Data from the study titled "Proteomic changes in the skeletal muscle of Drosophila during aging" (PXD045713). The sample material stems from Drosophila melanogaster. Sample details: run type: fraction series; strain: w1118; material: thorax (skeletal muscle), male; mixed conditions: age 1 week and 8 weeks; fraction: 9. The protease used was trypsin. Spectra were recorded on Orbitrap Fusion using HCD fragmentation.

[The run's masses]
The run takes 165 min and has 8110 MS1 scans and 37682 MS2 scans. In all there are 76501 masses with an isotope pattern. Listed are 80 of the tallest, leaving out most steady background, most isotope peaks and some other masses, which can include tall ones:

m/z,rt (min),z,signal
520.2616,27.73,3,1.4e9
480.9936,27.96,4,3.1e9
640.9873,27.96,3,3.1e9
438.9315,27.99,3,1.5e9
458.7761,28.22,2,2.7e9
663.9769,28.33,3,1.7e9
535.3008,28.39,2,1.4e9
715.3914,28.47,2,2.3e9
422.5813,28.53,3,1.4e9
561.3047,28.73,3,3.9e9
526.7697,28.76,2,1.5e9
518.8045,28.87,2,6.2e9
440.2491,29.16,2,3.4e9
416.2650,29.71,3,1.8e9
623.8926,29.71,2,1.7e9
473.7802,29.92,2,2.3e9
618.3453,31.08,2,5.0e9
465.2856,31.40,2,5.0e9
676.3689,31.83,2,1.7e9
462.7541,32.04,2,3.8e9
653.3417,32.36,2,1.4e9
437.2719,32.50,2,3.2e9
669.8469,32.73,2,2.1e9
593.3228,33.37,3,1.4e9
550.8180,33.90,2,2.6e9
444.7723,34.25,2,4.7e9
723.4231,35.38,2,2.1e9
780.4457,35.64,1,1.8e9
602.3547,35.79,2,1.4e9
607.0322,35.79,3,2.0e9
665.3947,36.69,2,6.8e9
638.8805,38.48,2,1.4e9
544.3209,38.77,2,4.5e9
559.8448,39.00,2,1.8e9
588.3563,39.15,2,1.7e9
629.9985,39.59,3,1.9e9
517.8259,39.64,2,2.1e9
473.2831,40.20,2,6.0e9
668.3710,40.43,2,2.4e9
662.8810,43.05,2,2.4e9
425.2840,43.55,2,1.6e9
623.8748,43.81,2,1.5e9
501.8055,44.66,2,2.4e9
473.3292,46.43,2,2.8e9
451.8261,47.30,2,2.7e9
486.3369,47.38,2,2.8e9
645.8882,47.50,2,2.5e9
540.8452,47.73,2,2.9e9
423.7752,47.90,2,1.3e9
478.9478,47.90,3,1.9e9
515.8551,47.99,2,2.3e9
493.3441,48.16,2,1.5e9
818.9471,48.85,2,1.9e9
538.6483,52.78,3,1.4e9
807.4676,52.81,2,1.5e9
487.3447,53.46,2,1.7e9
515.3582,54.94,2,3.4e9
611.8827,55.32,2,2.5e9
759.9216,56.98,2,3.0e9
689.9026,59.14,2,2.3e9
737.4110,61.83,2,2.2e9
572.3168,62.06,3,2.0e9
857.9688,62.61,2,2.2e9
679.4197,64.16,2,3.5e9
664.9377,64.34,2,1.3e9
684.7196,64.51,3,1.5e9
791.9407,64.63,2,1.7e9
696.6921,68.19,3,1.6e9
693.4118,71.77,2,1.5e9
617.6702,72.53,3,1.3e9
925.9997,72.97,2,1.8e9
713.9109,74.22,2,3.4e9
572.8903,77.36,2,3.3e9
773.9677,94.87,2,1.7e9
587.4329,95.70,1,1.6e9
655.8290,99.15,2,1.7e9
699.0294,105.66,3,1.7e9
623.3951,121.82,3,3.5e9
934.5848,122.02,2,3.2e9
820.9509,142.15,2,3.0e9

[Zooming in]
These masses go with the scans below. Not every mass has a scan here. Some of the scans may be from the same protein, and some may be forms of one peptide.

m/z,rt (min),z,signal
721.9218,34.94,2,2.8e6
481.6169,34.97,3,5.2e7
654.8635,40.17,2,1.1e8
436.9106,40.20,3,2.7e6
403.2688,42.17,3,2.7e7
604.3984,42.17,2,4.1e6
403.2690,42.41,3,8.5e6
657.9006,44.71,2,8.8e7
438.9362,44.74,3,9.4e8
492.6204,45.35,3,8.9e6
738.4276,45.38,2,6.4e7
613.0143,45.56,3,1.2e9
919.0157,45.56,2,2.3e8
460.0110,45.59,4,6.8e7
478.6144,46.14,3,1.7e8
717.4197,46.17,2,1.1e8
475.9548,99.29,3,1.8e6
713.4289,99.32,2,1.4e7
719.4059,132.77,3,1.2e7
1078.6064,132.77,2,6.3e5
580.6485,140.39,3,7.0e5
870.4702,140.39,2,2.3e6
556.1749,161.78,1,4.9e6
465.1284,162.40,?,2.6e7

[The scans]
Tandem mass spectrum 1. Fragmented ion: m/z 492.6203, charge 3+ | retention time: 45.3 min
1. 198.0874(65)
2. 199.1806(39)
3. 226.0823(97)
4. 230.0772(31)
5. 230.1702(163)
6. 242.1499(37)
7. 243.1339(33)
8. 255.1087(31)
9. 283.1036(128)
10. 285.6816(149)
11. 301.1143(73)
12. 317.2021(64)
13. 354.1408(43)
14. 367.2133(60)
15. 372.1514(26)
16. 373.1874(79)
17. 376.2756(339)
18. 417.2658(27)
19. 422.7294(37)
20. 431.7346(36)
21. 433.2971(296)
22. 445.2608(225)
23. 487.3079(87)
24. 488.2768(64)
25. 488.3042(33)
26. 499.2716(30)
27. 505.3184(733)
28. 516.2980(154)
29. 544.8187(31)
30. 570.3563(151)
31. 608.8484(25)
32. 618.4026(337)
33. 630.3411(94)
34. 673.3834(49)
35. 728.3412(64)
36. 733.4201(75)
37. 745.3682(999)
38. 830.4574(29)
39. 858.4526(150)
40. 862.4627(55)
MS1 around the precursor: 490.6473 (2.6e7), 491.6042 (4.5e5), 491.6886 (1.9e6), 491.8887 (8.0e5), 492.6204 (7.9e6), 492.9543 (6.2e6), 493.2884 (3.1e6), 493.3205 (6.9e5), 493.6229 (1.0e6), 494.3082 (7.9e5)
Match: [TMT6plex]-SQANDLIEK[TMT6plex] (secure)
Assigned peaks:
- 230.0772: int. ND
- 230.1702: cleaved tag
- 243.1339: int. IE
- 301.1143: int. AND
- 317.2021: b1
- 376.2756: y1
- 417.2658: a2
- 445.2608: b2
- 487.3079: y2-H2O
- 488.3042: a3
- 499.2716: b3-NH3
- 505.3184: y2
- 516.2980: b3
- 618.4026: y3
- 630.3411: b4
- 728.3412: b5-NH3
- 745.3682: b5
- 830.4574: a6
- 858.4526: b6

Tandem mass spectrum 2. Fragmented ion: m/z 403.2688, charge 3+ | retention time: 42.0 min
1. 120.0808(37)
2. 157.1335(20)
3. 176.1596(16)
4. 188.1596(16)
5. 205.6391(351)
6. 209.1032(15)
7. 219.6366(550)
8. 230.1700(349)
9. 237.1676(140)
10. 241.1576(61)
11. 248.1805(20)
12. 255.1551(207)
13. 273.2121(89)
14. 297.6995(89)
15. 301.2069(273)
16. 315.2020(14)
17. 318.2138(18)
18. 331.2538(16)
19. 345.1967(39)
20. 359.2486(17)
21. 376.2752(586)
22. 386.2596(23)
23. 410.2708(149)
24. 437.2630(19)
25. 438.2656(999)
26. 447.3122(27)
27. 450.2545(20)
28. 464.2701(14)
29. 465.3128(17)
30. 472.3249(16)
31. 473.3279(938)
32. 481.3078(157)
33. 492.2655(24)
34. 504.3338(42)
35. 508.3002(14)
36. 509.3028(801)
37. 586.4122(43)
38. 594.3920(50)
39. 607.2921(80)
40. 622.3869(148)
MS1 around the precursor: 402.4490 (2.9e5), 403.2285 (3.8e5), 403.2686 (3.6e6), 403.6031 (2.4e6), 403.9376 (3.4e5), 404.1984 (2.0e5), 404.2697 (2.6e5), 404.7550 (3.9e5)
Match: [TMT6plex]-AHALLPK[TMT6plex] (secure)
Assigned peaks:
- 209.1032: int. HA
- 219.6366: b2++
- 230.1700: cleaved tag
- 237.1676: y2++
- 255.1551: b3++
- 273.2121: a1
- 301.2069: b1
- 359.2486: y1-NH3
- 376.2752: y1
- 410.2708: a2
- 438.2656: b2
- 473.3279: y2
- 481.3078: a3
- 509.3028: b3
- 586.4122: y3
- 594.3920: a4
- 622.3869: b4

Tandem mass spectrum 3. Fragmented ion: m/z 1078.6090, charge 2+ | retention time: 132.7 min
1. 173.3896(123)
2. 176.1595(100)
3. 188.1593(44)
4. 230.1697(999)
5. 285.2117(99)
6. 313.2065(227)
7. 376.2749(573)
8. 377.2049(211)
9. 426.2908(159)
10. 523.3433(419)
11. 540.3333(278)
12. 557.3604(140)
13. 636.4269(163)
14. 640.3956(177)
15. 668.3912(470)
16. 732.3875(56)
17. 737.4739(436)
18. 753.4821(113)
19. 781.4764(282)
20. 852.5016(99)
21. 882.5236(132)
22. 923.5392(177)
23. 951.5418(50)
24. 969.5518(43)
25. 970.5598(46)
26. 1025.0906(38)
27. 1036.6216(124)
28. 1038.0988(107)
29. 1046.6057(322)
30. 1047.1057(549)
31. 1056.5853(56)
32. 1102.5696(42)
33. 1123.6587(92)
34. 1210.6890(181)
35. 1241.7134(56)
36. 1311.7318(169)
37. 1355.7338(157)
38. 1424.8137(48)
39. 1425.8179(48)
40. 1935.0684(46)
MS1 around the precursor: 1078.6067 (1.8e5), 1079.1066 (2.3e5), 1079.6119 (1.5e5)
Match: [TMT6plex]-M[Oxidation]LNQITSSLADTLFK[TMT6plex] (secure)
Assigned peaks:
- 230.1697: cleaved tag
- 376.2749: y1
- 377.2049: b1
- 426.2908: b2-CH4SO
- 523.3433: y2
- 540.3333: b3-CH4SO
- 636.4269: y3
- 668.3912: b4-CH4SO
- 732.3875: b4
- 737.4739: y4
- 781.4764: b5-CH4SO
- 852.5016: y5
- 882.5236: b6-CH4SO
- 923.5392: y6
- 969.5518: b7-CH4SO
- 970.5598: b7-CH4SO M+1
- 1036.6216: y7
- 1046.6057: prec-CH4SO++
- 1047.1057: prec-CH4SO++ M+1
- 1056.5853: b8-CH4SO
- 1102.5696: b8-H2O
- 1123.6587: y8
- 1210.6890: y9
- 1311.7318: y10
- 1355.7338: b11-CH4SO
- 1424.8137: y11
- 1425.8179: y11 M+1

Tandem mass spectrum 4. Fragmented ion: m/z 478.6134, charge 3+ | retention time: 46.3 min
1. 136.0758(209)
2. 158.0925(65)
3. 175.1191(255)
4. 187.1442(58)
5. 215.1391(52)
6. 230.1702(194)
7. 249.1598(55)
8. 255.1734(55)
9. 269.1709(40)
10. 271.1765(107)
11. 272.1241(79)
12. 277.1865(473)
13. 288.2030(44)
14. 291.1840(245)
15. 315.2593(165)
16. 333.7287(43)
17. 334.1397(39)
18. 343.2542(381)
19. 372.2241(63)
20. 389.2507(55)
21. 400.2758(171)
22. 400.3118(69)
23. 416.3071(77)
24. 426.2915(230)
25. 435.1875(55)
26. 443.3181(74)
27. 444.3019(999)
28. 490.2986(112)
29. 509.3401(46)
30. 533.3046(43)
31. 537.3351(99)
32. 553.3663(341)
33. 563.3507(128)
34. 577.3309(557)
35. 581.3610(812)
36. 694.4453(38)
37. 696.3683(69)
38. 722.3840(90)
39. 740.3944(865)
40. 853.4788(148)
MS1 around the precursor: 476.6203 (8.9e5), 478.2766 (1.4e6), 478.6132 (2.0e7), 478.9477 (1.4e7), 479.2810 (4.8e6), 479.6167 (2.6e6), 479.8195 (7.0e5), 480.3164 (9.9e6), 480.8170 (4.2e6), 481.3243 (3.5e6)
Match: [TMT6plex]-ITHIYSTTLR (secure)
Assigned peaks:
- 136.0758: immonium Y
- 158.0925: y1-NH3
- 175.1191: y1
- 187.1442: int. TL-CO
- 215.1391: int. TL
- 230.1702: cleaved tag
- 271.1765: y2-NH3
- 288.2030: y2
- 291.1840: b3++
- 315.2593: a1
- 343.2542: b1
- 372.2241: y3-NH3
- 389.2507: y3
- 416.3071: a2
- 426.2915: b2-H2O
- 444.3019: b2
- 490.2986: y4
- 553.3663: a3
- 563.3507: b3-H2O
- 577.3309: y5
- 581.3610: b3
- 694.4453: b4
- 722.3840: y6-H2O
- 740.3944: y6
- 853.4788: y7

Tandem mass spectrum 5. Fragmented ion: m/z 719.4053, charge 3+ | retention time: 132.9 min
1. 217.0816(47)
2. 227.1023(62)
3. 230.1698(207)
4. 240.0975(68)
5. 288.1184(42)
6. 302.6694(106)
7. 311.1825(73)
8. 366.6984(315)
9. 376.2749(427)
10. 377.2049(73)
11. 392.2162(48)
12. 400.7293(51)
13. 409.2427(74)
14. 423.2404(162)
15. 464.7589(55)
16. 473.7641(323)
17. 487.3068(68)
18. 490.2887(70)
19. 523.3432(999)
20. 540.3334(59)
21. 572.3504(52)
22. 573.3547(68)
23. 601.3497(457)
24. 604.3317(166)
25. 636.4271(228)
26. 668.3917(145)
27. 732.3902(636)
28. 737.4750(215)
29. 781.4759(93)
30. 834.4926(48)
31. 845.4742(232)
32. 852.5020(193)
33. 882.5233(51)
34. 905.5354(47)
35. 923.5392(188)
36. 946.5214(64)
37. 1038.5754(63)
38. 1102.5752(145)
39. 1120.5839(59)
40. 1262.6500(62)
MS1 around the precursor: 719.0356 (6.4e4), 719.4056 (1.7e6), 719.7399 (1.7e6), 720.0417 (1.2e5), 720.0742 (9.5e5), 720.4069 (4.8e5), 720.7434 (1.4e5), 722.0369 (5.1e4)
The same neutral mass as scan 3, in a different charge state and at about the same time. Shared peaks include that scan's b1, b4, y1, y2, y3, y4, y5 and y6.
Match: [TMT6plex]-M[Oxidation]LNQITSSLADTLFK[TMT6plex] (secure)
Assigned peaks:
- 217.0816: int. DT
- 230.1698: cleaved tag
- 288.1184: int. ADT
- 376.2749: y1
- 377.2049: b1
- 490.2887: b2
- 523.3432: y2
- 540.3334: b3-CH4SO
- 604.3317: b3
- 636.4271: y3
- 668.3917: b4-CH4SO
- 732.3902: b4
- 737.4750: y4
- 781.4759: b5-CH4SO
- 834.4926: y5-H2O
- 845.4742: b5
- 852.5020: y5
- 882.5233: b6-CH4SO
- 905.5354: y6-H2O
- 923.5392: y6
- 946.5214: b6
- 1102.5752: b8-H2O
- 1120.5839: b8

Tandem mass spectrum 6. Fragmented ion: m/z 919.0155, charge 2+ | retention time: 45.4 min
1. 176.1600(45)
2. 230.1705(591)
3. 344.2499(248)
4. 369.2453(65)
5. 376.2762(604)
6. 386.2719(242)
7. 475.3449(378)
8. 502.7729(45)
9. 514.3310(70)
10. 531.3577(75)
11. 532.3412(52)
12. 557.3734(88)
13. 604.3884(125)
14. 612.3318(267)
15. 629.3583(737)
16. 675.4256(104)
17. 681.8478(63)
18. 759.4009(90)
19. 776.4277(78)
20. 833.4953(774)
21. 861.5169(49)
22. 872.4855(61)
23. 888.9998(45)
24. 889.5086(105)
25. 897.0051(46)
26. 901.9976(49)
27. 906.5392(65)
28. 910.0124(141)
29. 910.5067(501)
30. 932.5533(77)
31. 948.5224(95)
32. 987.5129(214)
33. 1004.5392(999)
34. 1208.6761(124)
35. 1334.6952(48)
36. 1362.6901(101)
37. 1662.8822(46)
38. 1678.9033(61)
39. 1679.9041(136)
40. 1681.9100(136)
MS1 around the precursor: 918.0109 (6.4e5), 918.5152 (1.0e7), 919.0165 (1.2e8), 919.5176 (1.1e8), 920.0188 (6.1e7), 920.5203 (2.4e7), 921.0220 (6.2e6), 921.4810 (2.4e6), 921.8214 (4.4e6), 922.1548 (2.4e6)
Match: [TMT6plex]-RQDFIDGTAEVK[TMT6plex] (secure)
Assigned peaks:
- 230.1705: cleaved tag
- 376.2762: y1
- 386.2719: b1
- 475.3449: y2
- 502.7729: b6++
- 514.3310: b2
- 604.3884: y3
- 612.3318: b3-NH3
- 629.3583: b3
- 675.4256: y4
- 681.8478: b10++
- 759.4009: b4-NH3
- 776.4277: b4
- 833.4953: y6
- 861.5169: a5
- 872.4855: b5-NH3
- 889.5086: b5
- 910.0124: prec-H2O++
- 910.5067: prec-NH3++
- 948.5224: y7
- 987.5129: b6-NH3
- 1004.5392: b6
- 1208.6761: y9
- 1334.6952: a10
- 1362.6901: b10

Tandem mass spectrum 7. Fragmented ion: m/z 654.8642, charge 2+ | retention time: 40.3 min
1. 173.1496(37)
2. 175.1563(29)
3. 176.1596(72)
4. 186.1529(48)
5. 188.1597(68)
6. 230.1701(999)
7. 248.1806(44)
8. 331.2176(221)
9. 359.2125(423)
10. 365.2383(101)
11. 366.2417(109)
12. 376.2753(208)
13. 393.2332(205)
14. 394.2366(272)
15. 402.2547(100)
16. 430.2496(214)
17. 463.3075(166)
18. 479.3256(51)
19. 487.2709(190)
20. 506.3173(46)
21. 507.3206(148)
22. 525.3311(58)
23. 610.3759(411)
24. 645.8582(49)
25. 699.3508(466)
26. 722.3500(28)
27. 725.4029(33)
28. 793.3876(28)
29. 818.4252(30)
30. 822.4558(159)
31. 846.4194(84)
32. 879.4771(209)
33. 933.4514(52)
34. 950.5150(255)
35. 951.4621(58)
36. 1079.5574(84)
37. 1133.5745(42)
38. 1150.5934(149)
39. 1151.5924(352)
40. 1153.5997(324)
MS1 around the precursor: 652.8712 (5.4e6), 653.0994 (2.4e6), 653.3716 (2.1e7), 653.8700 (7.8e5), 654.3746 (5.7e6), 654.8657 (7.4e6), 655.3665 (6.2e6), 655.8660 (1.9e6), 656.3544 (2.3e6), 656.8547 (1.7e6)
Match: [TMT6plex]-EAGPDFSK[TMT6plex] (secure)
Assigned peaks:
- 230.1701: cleaved tag
- 331.2176: a1
- 359.2125: b1
- 376.2753: y1
- 402.2547: a2
- 430.2496: b2
- 463.3075: y2
- 487.2709: b3
- 610.3759: y3
- 645.8582: prec-H2O++
- 699.3508: b5
- 725.4029: y4
- 818.4252: a6
- 822.4558: y5
- 846.4194: b6
- 879.4771: y6
- 933.4514: b7
- 950.5150: y7

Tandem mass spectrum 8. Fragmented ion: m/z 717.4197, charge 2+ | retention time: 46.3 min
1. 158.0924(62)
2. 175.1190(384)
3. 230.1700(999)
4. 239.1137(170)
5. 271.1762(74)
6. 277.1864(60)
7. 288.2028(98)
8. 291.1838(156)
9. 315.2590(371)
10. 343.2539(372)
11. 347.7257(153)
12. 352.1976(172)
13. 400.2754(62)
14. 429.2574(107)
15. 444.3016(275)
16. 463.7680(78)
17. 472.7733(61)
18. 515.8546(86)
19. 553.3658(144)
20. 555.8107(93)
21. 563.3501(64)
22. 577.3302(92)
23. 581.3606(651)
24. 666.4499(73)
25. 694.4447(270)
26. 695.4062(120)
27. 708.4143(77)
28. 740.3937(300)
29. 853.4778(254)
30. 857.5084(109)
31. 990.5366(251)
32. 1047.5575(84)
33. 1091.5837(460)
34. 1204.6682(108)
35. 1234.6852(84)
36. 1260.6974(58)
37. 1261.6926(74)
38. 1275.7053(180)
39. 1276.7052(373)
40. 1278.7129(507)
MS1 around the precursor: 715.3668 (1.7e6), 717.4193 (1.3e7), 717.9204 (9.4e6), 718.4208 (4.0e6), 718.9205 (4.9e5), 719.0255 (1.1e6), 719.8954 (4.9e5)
The same neutral mass as scan 4, in a different charge state and at about the same time. The peaks in common include scan 4's b2, b3, b4, y1, y2, y5, y6 and y7.
Match: [TMT6plex]-ITHIYSTTLR (secure)
Assigned peaks:
- 158.0924: y1-NH3
- 175.1190: y1
- 230.1700: cleaved tag
- 239.1137: int. TH
- 271.1762: y2-NH3
- 288.2028: y2
- 315.2590: a1
- 343.2539: b1
- 352.1976: int. THI
- 429.2574: b5++
- 444.3016: b2
- 463.7680: b6-H2O++
- 472.7733: b6++
- 553.3658: a3
- 563.3501: b3-H2O
- 577.3302: y5
- 581.3606: b3
- 666.4499: a4
- 694.4447: b4
- 708.4143: prec-H2O++
- 740.3937: y6
- 853.4778: y7
- 857.5084: b5
- 990.5366: y8
- 1091.5837: y9

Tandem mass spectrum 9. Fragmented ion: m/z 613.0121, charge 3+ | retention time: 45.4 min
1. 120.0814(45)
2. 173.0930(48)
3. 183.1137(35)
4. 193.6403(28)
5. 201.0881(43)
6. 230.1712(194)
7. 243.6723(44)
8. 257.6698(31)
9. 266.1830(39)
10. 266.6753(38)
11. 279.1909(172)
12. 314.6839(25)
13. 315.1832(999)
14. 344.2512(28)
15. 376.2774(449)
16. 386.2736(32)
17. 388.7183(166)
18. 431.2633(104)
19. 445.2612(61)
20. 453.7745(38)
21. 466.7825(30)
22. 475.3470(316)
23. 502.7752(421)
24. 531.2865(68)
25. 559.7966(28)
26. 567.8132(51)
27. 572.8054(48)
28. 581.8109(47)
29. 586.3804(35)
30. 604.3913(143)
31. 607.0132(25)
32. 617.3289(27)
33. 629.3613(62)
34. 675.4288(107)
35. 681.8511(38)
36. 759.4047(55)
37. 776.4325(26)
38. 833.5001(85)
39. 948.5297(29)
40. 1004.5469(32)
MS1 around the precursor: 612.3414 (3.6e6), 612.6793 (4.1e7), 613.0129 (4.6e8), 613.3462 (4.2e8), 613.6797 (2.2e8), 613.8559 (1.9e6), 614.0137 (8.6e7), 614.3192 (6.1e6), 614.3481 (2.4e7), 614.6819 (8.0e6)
Same neutral mass as scan 6, at another charge and at about the same time. Recurring here: that scan's b6++, b10++, y1, y2, y3, y4, y6 and y7.
Match: [TMT6plex]-RQDFIDGTAEVK[TMT6plex] (secure)
Assigned peaks:
- 120.0814: immonium F
- 173.0930: int. TA
- 193.6403: b1++
- 201.0881: int. AE
- 230.1712: cleaved tag
- 257.6698: b2++
- 315.1832: b3++
- 376.2774: y1
- 386.2736: b1
- 388.7183: b4++
- 445.2612: b5++
- 475.3470: y2
- 502.7752: b6++
- 531.2865: b7++
- 572.8054: b8-H2O++
- 581.8109: b8++
- 586.3804: y3-H2O
- 604.3913: y3
- 607.0132: prec-H2O+++
- 617.3289: b9++
- 629.3613: b3
- 675.4288: y4
- 681.8511: b10++
- 759.4047: b4-NH3
- 776.4325: b4
- 833.5001: y6
- 948.5297: y7
- 1004.5469: b6

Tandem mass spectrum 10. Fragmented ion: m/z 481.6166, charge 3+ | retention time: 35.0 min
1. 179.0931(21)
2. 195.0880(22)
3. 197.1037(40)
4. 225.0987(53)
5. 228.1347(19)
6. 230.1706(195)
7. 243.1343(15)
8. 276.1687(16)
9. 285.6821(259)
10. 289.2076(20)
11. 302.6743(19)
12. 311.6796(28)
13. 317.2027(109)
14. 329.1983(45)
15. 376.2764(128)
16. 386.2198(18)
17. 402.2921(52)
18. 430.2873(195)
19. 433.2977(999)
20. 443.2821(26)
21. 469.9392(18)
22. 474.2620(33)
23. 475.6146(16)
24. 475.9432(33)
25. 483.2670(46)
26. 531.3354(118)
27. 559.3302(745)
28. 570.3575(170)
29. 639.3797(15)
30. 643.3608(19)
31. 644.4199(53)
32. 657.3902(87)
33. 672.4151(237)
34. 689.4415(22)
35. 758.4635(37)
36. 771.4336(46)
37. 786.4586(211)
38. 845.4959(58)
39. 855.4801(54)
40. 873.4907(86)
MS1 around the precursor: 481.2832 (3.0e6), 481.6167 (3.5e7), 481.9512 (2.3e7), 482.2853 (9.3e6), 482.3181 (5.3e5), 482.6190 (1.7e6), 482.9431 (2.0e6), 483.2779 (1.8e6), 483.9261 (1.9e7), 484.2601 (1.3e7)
Match: [TMT6plex]-SLEINSHGK[TMT6plex] (secure)
Assigned peaks:
- 195.0880: int. HG
- 197.1037: int. SH-CO
- 225.0987: int. SH
- 228.1347: int. IN
- 230.1706: cleaved tag
- 243.1343: int. LE
- 285.6821: y3++
- 289.2076: a1
- 317.2027: b1
- 329.1983: y4++
- 376.2764: y1
- 386.2198: y5++
- 402.2921: a2
- 430.2873: b2
- 433.2977: y2
- 475.6146: prec-H2O+++
- 475.9432: prec-NH3+++
- 531.3354: a3
- 559.3302: b3
- 570.3575: y3
- 639.3797: y4-H2O
- 644.4199: a4
- 657.3902: y4
- 672.4151: b4
- 758.4635: a5
- 771.4336: y5
- 786.4586: b5
- 845.4959: a6
- 855.4801: b6-H2O
- 873.4907: b6

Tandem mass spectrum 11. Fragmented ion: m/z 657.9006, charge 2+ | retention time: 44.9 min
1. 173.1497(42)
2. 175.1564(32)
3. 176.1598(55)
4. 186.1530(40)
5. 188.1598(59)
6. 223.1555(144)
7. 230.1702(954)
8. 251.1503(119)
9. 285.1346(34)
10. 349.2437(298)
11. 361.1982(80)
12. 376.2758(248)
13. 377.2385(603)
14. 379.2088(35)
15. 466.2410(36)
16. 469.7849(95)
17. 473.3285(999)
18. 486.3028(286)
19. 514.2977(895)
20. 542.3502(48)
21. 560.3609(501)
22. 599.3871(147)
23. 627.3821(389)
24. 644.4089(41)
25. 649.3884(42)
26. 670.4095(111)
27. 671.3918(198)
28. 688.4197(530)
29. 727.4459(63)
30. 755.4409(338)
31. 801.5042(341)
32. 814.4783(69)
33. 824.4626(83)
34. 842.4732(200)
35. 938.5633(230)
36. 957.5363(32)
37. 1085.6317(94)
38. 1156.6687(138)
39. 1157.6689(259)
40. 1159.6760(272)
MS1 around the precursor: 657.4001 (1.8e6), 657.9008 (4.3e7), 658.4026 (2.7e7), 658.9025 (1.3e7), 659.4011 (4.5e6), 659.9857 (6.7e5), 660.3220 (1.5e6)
Match: [TMT6plex]-FHIQSPK[TMT6plex] (secure)
Assigned peaks:
- 223.1555: int. HI-CO
- 230.1702: cleaved tag
- 251.1503: int. HI
- 349.2437: a1
- 376.2758: y1
- 377.2385: b1
- 379.2088: int. HIQ
- 466.2410: int. HIQS
- 469.7849: y6++
- 473.3285: y2
- 486.3028: a2
- 514.2977: b2
- 542.3502: y3-H2O
- 560.3609: y3
- 599.3871: a3
- 627.3821: b3
- 649.3884: prec-NH3++
- 670.4095: y4-H2O
- 671.3918: y4-NH3
- 688.4197: y4
- 727.4459: a4
- 755.4409: b4
- 801.5042: y5
- 814.4783: a5
- 824.4626: b5-H2O
- 842.4732: b5
- 938.5633: y6

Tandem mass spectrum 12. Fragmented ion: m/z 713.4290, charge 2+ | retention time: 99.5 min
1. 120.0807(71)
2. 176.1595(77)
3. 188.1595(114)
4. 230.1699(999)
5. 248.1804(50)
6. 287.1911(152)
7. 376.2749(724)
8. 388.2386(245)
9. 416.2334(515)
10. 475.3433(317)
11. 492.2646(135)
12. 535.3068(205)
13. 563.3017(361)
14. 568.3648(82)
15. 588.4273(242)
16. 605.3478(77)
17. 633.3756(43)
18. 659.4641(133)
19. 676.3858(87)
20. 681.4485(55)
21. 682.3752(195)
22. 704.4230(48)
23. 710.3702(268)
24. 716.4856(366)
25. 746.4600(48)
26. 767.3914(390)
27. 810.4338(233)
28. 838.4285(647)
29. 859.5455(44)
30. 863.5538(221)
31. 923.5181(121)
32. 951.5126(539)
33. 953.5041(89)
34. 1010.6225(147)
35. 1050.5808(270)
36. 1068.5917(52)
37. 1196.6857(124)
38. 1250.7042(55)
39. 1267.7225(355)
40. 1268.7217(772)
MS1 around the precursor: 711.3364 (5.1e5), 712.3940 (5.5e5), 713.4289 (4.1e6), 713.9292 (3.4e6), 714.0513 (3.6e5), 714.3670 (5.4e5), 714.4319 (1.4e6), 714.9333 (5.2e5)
Match: [TMT6plex]-GEFFGALVK[TMT6plex] (secure)
Assigned peaks:
- 120.0807: immonium F
- 230.1699: cleaved tag
- 287.1911: b1
- 376.2749: y1
- 388.2386: a2
- 416.2334: b2
- 475.3433: y2
- 535.3068: a3
- 563.3017: b3
- 588.4273: y3
- 659.4641: y4
- 682.3752: a4
- 704.4230: prec-H2O++
- 710.3702: b4
- 716.4856: y5
- 767.3914: b5
- 810.4338: a6
- 838.4285: b6
- 863.5538: y6
- 923.5181: a7
- 951.5126: b7
- 1010.6225: y7
- 1050.5808: b8

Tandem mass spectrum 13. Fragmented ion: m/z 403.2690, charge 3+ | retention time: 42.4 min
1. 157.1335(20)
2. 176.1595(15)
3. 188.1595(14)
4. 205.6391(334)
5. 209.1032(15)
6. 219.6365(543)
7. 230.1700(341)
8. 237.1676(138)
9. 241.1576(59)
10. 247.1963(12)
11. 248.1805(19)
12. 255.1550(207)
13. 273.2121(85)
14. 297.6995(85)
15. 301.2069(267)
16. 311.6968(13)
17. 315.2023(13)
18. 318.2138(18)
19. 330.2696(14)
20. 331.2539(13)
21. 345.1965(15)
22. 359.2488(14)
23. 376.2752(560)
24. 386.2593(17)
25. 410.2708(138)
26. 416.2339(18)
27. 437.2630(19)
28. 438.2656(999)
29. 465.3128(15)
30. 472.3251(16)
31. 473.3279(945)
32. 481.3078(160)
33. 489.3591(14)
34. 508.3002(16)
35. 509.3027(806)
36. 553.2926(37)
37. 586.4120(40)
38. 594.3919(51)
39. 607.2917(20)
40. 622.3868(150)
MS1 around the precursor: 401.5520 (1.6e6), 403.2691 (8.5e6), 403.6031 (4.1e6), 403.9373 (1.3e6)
The same precursor as scan 2 and at about the same time. Recurring here: scan 2's b2++, b3, b3++, b4, y1, y2, y2++ and y3.
Match: [TMT6plex]-AHALLPK[TMT6plex] (secure)
Assigned peaks:
- 209.1032: int. HA
- 219.6365: b2++
- 230.1700: cleaved tag
- 237.1676: y2++
- 255.1550: b3++
- 273.2121: a1
- 301.2069: b1
- 311.6968: b4++
- 359.2488: y1-NH3
- 376.2752: y1
- 410.2708: a2
- 438.2656: b2
- 473.3279: y2
- 481.3078: a3
- 509.3027: b3
- 586.4120: y3
- 594.3919: a4
- 622.3868: b4

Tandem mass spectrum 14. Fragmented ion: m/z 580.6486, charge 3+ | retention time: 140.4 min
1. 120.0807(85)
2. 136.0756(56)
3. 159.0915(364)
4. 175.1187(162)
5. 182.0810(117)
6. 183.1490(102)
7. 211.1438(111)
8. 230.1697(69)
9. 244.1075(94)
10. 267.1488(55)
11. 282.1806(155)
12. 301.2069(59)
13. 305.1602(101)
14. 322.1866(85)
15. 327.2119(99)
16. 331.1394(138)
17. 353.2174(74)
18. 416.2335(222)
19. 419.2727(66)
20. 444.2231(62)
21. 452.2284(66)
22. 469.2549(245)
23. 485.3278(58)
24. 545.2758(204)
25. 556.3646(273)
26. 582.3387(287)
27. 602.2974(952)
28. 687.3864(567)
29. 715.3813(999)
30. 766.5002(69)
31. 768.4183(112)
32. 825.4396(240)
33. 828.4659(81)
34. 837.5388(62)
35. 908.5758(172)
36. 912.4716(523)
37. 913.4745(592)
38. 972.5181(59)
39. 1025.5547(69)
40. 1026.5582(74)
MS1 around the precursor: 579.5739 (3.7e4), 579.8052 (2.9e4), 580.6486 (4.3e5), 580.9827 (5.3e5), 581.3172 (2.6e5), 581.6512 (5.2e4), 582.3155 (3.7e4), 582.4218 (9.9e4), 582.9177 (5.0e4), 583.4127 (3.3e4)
Match: [TMT6plex]-ADEGLISGWLFFR (secure)
Assigned peaks:
- 120.0807: immonium F
- 159.0915: immonium W
- 175.1187: y1
- 230.1697: cleaved tag
- 244.1075: int. GW
- 301.2069: b1
- 305.1602: y2-NH3
- 322.1866: y2
- 331.1394: int. SGW
- 416.2335: b2
- 444.2231: int. ISGW
- 452.2284: y3-NH3
- 469.2549: y3
- 545.2758: b3
- 582.3387: y4
- 602.2974: b4
- 687.3864: a5
- 715.3813: b5
- 768.4183: y5
- 825.4396: y6
- 828.4659: b6
- 912.4716: y7
- 913.4745: y7 M+1
- 972.5181: b8
- 1025.5547: y8
- 1026.5582: y8 M+1

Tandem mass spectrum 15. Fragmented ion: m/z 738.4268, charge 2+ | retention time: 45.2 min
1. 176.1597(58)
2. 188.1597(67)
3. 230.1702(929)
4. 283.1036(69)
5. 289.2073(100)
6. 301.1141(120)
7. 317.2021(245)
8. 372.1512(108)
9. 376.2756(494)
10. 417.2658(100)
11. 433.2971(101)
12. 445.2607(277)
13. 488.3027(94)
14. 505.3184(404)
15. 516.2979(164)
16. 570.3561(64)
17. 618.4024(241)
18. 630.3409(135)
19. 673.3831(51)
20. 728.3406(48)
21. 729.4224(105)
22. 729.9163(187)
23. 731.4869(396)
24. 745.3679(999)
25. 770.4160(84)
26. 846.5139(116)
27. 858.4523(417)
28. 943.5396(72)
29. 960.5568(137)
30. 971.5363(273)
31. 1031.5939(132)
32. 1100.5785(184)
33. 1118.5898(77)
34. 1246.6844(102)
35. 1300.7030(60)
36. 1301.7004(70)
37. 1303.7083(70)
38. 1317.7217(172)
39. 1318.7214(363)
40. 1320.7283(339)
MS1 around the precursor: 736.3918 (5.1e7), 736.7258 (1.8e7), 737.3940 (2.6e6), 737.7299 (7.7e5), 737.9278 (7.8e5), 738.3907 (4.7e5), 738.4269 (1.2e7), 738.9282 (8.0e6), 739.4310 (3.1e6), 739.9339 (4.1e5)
The same neutral mass as scan 1, in a different charge state and at about the same time. Shared peaks include that scan's b2, b3, b4, b5, b6, y1, y2 and y3.
Match: [TMT6plex]-SQANDLIEK[TMT6plex] (secure)
Assigned peaks:
- 230.1702: cleaved tag
- 289.2073: a1
- 301.1141: int. AND
- 317.2021: b1
- 376.2756: y1
- 417.2658: a2
- 445.2607: b2
- 488.3027: a3
- 505.3184: y2
- 516.2979: b3
- 618.4024: y3
- 630.3409: b4
- 728.3406: b5-NH3
- 729.4224: prec-H2O++
- 729.9163: prec-NH3++
- 731.4869: y4
- 745.3679: b5
- 846.5139: y5
- 858.4523: b6
- 943.5396: a7
- 960.5568: y6
- 971.5363: b7
- 1031.5939: y7
- 1100.5785: b8

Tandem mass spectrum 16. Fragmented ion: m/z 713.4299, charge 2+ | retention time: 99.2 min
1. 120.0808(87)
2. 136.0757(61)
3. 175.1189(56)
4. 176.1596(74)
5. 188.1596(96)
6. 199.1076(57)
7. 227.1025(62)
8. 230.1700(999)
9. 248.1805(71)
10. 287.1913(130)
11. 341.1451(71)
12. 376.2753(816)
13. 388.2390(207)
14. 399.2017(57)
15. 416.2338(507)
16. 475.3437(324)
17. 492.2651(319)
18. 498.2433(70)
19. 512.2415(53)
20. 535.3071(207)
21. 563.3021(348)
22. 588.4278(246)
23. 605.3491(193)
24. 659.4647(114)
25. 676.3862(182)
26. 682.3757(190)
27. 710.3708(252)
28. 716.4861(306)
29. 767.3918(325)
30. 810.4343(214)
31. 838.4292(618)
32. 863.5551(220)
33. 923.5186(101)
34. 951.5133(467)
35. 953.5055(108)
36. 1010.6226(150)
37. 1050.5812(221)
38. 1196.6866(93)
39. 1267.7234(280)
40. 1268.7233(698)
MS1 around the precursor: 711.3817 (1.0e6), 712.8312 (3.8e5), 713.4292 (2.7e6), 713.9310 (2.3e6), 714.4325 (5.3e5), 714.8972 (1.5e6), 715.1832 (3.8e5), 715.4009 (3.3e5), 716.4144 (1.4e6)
Same precursor as scan 12 and at about the same time. The peaks in common include scan 12's b8, y1, y2, y3, y4, y5, y6 and y7.
Match: [TMT6plex]-GEFFGALVK[TMT6plex] (secure)
Assigned peaks:
- 120.0808: immonium F
- 230.1700: cleaved tag
- 287.1913: b1
- 376.2753: y1
- 388.2390: a2
- 416.2338: b2
- 475.3437: y2
- 535.3071: a3
- 563.3021: b3
- 588.4278: y3
- 659.4647: y4
- 682.3757: a4
- 710.3708: b4
- 716.4861: y5
- 767.3918: b5
- 810.4343: a6
- 838.4292: b6
- 863.5551: y6
- 923.5186: a7
- 951.5133: b7
- 1010.6226: y7
- 1050.5812: b8

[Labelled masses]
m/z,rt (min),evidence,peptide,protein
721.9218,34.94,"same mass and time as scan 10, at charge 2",[TMT6plex]-SLEINSHGK[TMT6plex],apolpp
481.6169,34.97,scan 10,[TMT6plex]-SLEINSHGK[TMT6plex],apolpp
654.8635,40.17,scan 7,[TMT6plex]-EAGPDFSK[TMT6plex],apolpp
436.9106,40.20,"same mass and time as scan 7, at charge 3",[TMT6plex]-EAGPDFSK[TMT6plex],apolpp
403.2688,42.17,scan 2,[TMT6plex]-AHALLPK[TMT6plex],Lsp1alpha (or a close relative)
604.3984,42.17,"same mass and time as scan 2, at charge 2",[TMT6plex]-AHALLPK[TMT6plex],Lsp1alpha (or a close relative)
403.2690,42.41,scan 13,[TMT6plex]-AHALLPK[TMT6plex],Lsp1alpha (or a close relative)
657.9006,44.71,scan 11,[TMT6plex]-FHIQSPK[TMT6plex],apolpp
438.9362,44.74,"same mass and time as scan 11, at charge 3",[TMT6plex]-FHIQSPK[TMT6plex],apolpp
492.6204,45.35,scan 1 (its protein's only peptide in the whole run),[TMT6plex]-SQANDLIEK[TMT6plex],PTPMT1 (rests on one peptide)
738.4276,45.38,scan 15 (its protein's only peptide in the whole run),[TMT6plex]-SQANDLIEK[TMT6plex],PTPMT1 (rests on one peptide)
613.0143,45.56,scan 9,[TMT6plex]-RQDFIDGTAEVK[TMT6plex],apolpp
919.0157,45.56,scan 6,[TMT6plex]-RQDFIDGTAEVK[TMT6plex],apolpp
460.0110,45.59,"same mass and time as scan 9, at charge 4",[TMT6plex]-RQDFIDGTAEVK[TMT6plex],apolpp
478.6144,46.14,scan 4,[TMT6plex]-ITHIYSTTLR,SERCA
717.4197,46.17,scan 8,[TMT6plex]-ITHIYSTTLR,SERCA
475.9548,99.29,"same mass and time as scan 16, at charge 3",[TMT6plex]-GEFFGALVK[TMT6plex],Lsp1alpha (or a close relative)
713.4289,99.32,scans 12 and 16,[TMT6plex]-GEFFGALVK[TMT6plex],Lsp1alpha (or a close relative)
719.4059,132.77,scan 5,[TMT6plex]-M[Oxidation]LNQITSSLADTLFK[TMT6plex],apolpp
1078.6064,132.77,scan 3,[TMT6plex]-M[Oxidation]LNQITSSLADTLFK[TMT6plex],apolpp
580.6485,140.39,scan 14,[TMT6plex]-ADEGLISGWLFFR,SERCA
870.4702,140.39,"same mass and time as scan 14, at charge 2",[TMT6plex]-ADEGLISGWLFFR,SERCA
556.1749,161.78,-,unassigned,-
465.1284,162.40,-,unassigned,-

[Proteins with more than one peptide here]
- Scans 2, 12, 13 and 16: 2 peptides of Larval serum protein 1 alpha chain (Lsp1alpha, P11995). These scans cover residues 85-100 of its 816 residues. Each could also come from a close relative.
- Scans 3, 5, 6, 7, 9, 10 and 11: 5 peptides of Apolipophorins (apolpp, Q9V496). These scans cover residues 1462-1468, 1700-1708, 2369-2380, 2462-2469 and 3300-3314 of its 3351 residues.
- Scans 4, 8 and 14: 2 peptides of Calcium-transporting ATPase sarcoplasmic/endoplasmic reticulum type (SERCA, P22700). These scans cover residues 165-174 and 824-836 of its 1020 residues.